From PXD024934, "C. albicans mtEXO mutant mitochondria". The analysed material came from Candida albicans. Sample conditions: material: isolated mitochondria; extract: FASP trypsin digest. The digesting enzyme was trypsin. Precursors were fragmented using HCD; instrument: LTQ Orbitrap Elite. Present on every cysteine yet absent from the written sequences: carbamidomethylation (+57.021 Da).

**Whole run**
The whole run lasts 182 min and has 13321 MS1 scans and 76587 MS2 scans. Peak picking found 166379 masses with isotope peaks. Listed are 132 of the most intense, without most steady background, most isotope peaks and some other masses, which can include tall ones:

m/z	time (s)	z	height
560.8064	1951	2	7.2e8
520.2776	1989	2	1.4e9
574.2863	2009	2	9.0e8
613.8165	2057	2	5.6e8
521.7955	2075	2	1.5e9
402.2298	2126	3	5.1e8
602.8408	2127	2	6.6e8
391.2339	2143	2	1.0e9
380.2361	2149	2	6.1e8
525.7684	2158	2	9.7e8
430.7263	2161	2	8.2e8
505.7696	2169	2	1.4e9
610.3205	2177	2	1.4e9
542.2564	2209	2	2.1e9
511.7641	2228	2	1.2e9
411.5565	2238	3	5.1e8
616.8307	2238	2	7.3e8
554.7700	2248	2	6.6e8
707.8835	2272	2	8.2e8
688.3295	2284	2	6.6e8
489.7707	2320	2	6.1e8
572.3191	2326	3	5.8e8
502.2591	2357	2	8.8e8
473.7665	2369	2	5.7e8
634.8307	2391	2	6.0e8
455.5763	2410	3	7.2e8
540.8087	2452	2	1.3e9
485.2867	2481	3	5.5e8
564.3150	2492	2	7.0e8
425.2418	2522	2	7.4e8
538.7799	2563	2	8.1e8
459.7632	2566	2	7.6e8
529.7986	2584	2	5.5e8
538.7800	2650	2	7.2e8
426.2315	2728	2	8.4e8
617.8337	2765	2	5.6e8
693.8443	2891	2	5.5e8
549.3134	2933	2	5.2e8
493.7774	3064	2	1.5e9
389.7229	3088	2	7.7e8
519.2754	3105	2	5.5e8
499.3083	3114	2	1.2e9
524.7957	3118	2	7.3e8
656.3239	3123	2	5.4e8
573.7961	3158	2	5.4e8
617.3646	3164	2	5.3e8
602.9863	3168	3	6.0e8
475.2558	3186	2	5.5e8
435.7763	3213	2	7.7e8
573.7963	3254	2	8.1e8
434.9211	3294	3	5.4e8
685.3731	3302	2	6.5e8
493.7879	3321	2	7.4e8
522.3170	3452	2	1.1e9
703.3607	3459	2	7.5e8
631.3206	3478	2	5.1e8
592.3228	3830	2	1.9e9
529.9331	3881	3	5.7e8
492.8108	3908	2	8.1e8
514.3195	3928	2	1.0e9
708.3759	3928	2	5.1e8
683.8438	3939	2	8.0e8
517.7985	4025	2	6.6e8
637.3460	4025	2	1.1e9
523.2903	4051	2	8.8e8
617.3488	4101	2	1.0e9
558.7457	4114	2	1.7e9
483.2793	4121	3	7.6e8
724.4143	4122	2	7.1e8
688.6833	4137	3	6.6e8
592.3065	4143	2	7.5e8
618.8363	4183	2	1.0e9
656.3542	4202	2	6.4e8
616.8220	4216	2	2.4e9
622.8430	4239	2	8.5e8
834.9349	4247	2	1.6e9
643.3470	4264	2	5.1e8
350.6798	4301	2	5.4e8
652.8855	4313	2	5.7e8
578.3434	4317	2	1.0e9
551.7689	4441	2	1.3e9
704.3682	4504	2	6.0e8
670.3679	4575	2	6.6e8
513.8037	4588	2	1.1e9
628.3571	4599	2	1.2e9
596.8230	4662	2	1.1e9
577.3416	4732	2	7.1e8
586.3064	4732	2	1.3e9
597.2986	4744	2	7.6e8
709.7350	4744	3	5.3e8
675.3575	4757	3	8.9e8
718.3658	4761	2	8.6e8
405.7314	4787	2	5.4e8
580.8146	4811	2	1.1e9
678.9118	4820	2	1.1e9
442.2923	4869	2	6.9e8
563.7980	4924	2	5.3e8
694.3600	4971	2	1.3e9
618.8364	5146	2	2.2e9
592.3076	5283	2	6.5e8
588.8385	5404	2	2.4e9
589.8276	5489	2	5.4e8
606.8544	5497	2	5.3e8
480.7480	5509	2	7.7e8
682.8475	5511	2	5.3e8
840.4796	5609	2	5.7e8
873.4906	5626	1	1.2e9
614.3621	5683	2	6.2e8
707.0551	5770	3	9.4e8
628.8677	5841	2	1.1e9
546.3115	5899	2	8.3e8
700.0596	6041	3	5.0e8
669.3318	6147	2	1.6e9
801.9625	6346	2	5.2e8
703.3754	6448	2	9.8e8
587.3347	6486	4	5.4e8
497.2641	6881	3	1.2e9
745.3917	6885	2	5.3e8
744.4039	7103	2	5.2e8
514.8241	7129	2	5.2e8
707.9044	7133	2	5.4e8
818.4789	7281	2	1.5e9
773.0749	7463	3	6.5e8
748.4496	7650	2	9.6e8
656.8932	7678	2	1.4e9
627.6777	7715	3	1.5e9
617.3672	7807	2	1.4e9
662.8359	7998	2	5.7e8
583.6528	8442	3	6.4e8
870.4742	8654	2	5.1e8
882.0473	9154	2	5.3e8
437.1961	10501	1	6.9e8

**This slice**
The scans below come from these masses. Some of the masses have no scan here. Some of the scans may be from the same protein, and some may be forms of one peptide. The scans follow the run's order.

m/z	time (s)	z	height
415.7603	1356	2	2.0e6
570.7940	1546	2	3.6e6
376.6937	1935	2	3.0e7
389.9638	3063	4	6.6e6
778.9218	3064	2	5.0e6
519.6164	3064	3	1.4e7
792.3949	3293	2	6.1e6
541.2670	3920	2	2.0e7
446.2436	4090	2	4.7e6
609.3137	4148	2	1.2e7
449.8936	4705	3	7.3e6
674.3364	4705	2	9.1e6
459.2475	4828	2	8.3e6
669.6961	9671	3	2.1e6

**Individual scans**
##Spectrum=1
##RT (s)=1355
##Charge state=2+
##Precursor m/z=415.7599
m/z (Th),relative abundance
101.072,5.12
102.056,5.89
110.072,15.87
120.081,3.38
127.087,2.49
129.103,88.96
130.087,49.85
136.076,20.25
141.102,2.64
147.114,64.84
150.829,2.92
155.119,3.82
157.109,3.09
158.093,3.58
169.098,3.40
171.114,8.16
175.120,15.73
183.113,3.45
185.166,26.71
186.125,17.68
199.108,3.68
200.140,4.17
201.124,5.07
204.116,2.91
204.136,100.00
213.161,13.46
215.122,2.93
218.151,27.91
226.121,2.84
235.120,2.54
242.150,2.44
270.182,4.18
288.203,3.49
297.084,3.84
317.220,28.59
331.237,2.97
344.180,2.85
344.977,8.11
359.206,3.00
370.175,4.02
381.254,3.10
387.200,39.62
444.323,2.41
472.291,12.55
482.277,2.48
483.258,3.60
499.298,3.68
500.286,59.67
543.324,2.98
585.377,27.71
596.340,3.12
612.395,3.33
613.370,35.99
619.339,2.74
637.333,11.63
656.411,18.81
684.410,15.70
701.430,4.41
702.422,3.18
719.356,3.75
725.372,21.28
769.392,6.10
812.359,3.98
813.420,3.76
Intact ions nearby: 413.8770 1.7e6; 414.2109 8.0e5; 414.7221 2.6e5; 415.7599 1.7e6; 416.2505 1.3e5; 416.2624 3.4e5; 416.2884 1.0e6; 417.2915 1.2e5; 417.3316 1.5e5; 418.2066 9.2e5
Explained peaks: 147.114 y1 | 218.151 y2 | 331.237 y3 | 444.323 y4 | 387.200 b3 | 500.286 b4 | 613.370 b5 | 684.410 b6 | 129.103 y1-H2O | 130.087 y1-NH3 | 200.140 y2-H2O | 201.124 y2-NH3 | 370.175 b3-NH3 | 482.277 b4-H2O | 483.258 b4-NH3 | 596.340 b5-NH3 | 359.206 a3 | 472.291 a4 | 585.377 a5 | 656.411 a6 | 102.056 Imm-E
Candidate peptides:
1) RTEIIAK	almost certain

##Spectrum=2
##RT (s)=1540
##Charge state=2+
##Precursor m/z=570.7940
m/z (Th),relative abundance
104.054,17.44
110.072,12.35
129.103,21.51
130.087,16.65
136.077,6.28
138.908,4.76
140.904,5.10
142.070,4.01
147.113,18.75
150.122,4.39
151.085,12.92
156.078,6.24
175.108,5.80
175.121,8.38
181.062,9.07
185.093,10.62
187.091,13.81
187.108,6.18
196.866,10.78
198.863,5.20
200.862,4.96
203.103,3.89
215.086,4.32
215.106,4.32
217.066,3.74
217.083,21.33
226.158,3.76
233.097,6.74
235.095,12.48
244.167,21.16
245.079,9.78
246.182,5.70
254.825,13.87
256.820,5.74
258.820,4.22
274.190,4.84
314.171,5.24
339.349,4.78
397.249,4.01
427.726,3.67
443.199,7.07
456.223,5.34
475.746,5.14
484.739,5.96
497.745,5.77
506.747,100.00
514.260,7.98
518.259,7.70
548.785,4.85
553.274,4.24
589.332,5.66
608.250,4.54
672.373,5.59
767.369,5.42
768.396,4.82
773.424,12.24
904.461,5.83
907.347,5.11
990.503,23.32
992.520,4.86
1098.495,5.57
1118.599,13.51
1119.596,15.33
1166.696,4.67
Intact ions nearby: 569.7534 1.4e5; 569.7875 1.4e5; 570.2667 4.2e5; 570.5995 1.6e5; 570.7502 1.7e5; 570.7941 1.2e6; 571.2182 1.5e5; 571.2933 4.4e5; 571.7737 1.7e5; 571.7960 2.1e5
Explained peaks: no ion series assigned
Candidate peptides: unknown

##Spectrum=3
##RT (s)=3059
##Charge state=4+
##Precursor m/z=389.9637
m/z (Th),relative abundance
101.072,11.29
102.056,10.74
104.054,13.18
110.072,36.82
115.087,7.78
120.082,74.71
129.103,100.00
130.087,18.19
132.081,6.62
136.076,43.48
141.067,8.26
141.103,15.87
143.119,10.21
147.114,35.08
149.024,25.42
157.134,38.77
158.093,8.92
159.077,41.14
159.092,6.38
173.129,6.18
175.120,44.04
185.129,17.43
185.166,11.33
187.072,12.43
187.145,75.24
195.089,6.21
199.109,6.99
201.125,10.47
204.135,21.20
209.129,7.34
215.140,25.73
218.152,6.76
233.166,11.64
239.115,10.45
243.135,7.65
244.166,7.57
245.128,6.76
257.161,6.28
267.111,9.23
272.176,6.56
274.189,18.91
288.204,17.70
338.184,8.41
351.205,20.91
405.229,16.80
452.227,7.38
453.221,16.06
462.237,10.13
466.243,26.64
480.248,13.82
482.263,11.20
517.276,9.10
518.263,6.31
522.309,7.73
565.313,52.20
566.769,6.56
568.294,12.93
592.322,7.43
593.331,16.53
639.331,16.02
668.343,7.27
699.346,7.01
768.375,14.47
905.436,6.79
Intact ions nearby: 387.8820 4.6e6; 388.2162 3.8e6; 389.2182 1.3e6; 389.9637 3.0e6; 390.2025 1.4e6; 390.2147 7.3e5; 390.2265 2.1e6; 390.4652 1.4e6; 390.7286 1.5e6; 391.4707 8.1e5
Explained peaks: 175.120 y1 | 274.189 y2 | 405.229 y3 | 568.294 y4 | 639.331 y5 | 768.375 y6 | 905.436 y7 | 453.221 y7^2 | 185.129 b2 | 158.093 y1-NH3 | 257.161 y2-NH3 | 157.134 a2 | 102.056 Imm-E | 104.054 Imm-M | 110.072 Imm-H | 136.076 Imm-Y
Candidate peptides:
1) LALKPEHEAYMVR	almost certain

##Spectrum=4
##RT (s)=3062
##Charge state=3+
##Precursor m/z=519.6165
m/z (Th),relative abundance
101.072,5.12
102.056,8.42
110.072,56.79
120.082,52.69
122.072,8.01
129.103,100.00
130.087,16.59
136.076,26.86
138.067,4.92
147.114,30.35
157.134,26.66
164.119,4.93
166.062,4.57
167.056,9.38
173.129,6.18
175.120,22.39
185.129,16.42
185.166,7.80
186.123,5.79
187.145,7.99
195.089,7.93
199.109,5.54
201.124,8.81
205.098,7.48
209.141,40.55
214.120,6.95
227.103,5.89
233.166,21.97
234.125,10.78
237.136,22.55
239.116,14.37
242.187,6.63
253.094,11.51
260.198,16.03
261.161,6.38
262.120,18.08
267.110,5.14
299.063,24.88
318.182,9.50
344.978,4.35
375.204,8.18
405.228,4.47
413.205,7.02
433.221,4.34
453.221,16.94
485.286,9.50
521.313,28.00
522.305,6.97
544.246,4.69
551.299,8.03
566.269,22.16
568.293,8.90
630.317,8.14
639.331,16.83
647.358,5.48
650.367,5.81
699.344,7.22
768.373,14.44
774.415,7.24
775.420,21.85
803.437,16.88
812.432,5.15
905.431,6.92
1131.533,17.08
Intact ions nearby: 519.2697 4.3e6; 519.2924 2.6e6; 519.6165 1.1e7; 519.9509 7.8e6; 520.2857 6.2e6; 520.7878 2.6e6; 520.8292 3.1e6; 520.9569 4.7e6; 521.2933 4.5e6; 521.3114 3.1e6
The same neutral mass as scan 3, in a different charge state and at about the same time. The peaks in common include scan 3's b2, y1, y3, y4, y5, y6, y7 and y7^2.
Explained peaks: 175.120 y1 | 405.228 y3 | 568.293 y4 | 639.331 y5 | 768.373 y6 | 905.431 y7 | 453.221 y7^2 | 1131.533 y9 | 566.269 y9^2 | 630.317 y10^2 | 185.129 b2 | 157.134 a2 | 102.056 Imm-E | 110.072 Imm-H | 136.076 Imm-Y
Candidate peptides:
1) LALKPEHEAYMVR	almost certain

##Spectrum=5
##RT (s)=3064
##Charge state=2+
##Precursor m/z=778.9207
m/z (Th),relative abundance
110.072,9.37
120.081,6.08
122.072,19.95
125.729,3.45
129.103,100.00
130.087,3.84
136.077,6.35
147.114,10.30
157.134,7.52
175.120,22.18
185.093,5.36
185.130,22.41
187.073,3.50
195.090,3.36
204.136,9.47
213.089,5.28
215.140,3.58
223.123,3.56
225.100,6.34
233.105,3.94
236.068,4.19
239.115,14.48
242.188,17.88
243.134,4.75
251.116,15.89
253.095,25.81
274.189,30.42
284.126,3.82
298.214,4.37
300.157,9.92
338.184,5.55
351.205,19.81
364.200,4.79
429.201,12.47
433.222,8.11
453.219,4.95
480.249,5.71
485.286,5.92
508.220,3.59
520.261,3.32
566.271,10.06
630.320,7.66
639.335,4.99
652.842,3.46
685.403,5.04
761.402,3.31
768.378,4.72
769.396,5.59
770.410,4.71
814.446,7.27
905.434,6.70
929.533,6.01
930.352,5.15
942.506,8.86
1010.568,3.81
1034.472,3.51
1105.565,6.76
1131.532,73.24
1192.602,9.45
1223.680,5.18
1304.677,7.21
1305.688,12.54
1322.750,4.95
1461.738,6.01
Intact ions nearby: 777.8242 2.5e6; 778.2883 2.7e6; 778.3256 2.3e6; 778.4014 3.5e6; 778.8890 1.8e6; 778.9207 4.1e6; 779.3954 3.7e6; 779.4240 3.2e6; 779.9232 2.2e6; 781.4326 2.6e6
The same neutral mass as scan 4, at another charge and at about the same time. Shared peaks include that scan's y1, y5, y6, y7, y7^2, y9, y9^2 and y10^2.
Explained peaks: 175.120 y1 | 274.189 y2 | 639.335 y5 | 768.378 y6 | 905.434 y7 | 453.219 y7^2 | 1034.472 y8 | 1131.532 y9 | 566.271 y9^2 | 630.320 y10^2 | 185.130 b2 | 298.214 b3 | 157.134 a2 | 770.410 parent-NH3^2 | 110.072 Imm-H | 136.077 Imm-Y
Candidate peptides:
1) LALKPEHEAYMVR	almost certain

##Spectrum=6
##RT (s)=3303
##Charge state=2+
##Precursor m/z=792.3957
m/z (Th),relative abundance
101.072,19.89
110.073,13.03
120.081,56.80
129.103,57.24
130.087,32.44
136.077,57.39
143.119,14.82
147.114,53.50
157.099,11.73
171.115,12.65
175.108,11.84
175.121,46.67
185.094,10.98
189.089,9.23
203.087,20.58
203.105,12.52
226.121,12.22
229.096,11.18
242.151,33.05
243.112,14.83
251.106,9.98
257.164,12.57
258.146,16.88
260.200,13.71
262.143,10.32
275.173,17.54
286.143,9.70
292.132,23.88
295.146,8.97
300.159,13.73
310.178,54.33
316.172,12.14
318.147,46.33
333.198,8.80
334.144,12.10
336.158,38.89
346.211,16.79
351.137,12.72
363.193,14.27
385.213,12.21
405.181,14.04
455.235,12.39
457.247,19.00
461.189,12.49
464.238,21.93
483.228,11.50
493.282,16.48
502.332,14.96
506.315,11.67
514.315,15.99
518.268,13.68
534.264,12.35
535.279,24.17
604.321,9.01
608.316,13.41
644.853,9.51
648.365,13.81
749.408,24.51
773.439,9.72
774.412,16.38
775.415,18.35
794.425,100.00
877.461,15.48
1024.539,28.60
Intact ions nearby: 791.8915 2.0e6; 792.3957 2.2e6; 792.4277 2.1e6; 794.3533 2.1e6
Explained peaks: 147.114 y1 | 262.143 y2 | 363.193 y3 | 464.238 y4 | 535.279 y5 | 648.365 y6 | 749.408 y7 | 877.461 y8 | 1024.539 y9 | 203.105 b2 | 129.103 y1-H2O | 130.087 y1-NH3 | 185.094 b2-H2O | 175.108 a2 | 101.072 Imm-Q | 120.081 Imm-F
Candidate peptides:
1) TTNNQFQTLATTDK selected as M+1	almost certain

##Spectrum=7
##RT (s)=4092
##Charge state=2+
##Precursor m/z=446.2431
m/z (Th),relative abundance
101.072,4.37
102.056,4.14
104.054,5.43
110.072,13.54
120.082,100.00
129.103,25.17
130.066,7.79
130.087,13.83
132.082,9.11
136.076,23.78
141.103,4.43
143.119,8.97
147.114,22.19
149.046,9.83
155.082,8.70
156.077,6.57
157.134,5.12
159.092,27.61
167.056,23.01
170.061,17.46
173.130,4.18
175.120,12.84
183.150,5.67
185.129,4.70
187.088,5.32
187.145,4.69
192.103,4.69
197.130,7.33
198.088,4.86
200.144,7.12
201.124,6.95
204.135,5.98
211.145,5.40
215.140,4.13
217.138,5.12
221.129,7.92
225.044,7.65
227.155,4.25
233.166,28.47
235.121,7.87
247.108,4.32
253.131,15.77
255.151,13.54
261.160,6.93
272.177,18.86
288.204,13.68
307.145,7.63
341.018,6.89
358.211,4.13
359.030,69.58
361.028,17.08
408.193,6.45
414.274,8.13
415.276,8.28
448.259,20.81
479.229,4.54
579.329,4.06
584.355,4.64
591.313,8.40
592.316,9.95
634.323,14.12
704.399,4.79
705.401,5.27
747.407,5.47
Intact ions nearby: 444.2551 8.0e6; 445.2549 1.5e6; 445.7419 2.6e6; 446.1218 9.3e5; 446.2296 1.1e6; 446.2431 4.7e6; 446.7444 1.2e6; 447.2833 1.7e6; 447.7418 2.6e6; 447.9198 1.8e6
Explained peaks: 147.114 y1 | 307.145 y2 | 408.193 y3 | 479.229 y4 | 592.316 y5 | 705.401 y6 | 129.103 y1-H2O | 130.087 y1-NH3 | 272.177 a2 | 159.092 Imm-W
Candidate peptides:
1) WLLATCK	almost certain

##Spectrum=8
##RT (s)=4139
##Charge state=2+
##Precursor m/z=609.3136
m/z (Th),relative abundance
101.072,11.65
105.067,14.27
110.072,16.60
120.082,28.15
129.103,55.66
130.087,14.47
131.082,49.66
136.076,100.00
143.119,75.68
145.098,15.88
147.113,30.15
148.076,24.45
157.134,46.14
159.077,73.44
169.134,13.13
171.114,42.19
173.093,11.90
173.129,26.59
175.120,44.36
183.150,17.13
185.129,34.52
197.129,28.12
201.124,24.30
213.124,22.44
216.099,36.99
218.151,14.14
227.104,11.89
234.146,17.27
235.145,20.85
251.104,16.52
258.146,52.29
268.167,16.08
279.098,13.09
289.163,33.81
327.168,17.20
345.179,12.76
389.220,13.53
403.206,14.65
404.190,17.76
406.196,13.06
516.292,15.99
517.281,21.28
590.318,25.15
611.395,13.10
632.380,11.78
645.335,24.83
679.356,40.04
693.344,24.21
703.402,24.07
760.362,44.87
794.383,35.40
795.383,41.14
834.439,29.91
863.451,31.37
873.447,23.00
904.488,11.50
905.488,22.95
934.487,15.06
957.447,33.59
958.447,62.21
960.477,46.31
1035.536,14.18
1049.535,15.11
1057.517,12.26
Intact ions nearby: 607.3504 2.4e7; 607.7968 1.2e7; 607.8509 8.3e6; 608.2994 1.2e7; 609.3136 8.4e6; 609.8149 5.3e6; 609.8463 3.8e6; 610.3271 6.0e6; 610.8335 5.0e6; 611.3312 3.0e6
Explained peaks: 175.120 y1 | 404.190 y3 | 645.335 y5 | 760.362 y6 | 873.447 y7 | 960.477 y8 | 258.146 b3 | 345.179 b4 | 327.168 b4-H2O | 101.072 Imm-Q
Candidate peptides:
1) SGLSLDQINDR	almost certain
Further peaks fit a co-eluting peptide: SAVYDYLNNR (2+, m/z 607.80): 159.077 b2 | 289.163 y2 | 403.206 y3 | 516.292 y4 | 679.356 y5 | 794.383 y6 | 957.447 y7

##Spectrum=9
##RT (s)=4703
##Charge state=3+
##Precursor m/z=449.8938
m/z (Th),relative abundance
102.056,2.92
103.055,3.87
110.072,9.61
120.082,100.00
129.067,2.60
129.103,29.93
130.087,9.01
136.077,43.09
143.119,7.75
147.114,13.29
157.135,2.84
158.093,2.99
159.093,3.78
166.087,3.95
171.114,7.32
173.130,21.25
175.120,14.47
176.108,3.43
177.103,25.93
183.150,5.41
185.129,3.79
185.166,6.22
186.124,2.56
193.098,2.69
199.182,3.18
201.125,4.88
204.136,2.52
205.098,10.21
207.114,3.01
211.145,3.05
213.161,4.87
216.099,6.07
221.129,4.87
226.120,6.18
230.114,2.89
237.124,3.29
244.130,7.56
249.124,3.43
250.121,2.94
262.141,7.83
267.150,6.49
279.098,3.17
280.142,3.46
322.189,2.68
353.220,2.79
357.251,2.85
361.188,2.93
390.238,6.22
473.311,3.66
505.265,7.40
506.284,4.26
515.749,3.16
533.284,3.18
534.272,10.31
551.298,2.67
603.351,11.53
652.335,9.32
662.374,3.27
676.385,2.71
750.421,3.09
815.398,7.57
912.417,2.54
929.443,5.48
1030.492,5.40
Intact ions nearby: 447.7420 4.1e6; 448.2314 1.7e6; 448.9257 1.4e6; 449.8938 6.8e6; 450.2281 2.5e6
Explained peaks: 147.114 y1 | 262.141 y2 | 390.238 y3 | 505.265 y4 | 652.335 y5 | 815.398 y6 | 929.443 y7 | 1030.492 y8 | 515.749 y8^2 | 171.114 b2 | 129.103 y1-H2O | 130.087 y1-NH3 | 244.130 y2-H2O | 912.417 y7-NH3 | 143.119 a2 | 177.103 int(GF-CO) | 205.098 int(GF) | 216.099 int(TN) | 221.129 int(FT-CO) | 249.124 int(FT) | 120.082 Imm-F | 136.077 Imm-Y
Candidate peptides:
1) LGFTNYFDKDK	almost certain

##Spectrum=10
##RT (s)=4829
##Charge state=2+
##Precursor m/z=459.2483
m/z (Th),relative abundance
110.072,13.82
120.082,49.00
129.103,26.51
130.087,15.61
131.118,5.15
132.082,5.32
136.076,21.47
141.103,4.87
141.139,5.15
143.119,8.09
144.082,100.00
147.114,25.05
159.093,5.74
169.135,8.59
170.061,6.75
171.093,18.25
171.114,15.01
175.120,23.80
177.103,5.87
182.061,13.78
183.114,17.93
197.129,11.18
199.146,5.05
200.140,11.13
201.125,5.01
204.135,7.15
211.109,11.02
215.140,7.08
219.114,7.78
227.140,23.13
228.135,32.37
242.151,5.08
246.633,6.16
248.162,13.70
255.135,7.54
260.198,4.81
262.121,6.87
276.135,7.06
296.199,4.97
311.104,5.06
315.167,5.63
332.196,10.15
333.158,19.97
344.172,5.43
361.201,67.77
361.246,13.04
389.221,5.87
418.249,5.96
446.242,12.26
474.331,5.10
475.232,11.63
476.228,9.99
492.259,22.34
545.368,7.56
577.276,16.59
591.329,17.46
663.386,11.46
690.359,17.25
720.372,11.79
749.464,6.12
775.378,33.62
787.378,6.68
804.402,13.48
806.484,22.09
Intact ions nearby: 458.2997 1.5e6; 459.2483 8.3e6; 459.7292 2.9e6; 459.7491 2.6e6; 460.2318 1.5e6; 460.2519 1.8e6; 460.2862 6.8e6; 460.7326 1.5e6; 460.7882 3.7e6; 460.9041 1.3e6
Explained peaks: 175.120 y1 | 361.201 y2 | 476.228 y3 | 577.276 y4 | 690.359 y5 | 804.402 y6 | 228.135 b2 | 344.172 y2-NH3 | 787.378 y6-NH3 | 211.109 b2-NH3 | 200.140 a2 | 159.093 Imm-W
Candidate peptides:
1) LNITDWR	almost certain

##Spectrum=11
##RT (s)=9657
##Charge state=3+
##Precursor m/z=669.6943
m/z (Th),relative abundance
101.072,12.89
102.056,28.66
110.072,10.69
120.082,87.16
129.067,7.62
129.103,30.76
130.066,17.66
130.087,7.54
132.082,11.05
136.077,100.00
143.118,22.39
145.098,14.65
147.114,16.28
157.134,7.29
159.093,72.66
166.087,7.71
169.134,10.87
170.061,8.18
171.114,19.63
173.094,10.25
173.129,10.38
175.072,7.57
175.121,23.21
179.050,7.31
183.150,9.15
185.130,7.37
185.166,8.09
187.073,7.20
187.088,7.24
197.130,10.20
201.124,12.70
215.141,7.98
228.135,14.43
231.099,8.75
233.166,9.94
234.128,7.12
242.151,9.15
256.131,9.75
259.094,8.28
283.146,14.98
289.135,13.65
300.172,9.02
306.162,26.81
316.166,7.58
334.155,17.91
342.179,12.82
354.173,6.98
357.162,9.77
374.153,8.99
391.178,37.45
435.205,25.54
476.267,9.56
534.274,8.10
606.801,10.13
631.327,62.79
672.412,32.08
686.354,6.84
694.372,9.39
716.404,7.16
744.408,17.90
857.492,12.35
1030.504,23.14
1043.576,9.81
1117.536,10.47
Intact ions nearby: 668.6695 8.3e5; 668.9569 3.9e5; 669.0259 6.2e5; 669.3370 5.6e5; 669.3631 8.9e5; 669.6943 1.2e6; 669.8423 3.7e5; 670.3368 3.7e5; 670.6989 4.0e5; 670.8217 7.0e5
Explained peaks: no ion series assigned
Candidate peptides: no reliable match

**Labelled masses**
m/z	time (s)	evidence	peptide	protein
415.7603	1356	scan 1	RTEIIAK	PFK2
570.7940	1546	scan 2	unknown	-
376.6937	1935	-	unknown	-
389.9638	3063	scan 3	LALKPEHEAYMVR	VID27
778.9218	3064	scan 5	LALKPEHEAYMVR	VID27
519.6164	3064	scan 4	LALKPEHEAYMVR	VID27
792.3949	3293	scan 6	TTNNQFQTLATTDK selected as M+1	VID27
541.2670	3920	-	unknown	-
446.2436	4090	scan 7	WLLATCK	VID27
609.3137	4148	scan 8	SGLSLDQINDR	a variant or close relative of PFK2
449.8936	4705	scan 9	LGFTNYFDKDK	VID27
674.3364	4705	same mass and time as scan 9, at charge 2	LGFTNYFDKDK	VID27
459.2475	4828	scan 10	LNITDWR	a variant or close relative of PFK2
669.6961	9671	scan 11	unknown	-

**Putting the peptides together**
- Scans 1, 8 and 10: 3 peptides of ATP-dependent 6-phosphofructokinase subunit beta (PFK2, O94200) or of its close relatives.
- Scans 3, 4, 5, 6, 7 and 9: 4 peptides of Vid27p (VID27, A0A1D8PP94). These scans cover residues 538-551, 595-601, 621-631 and 638-650 of its 745 residues.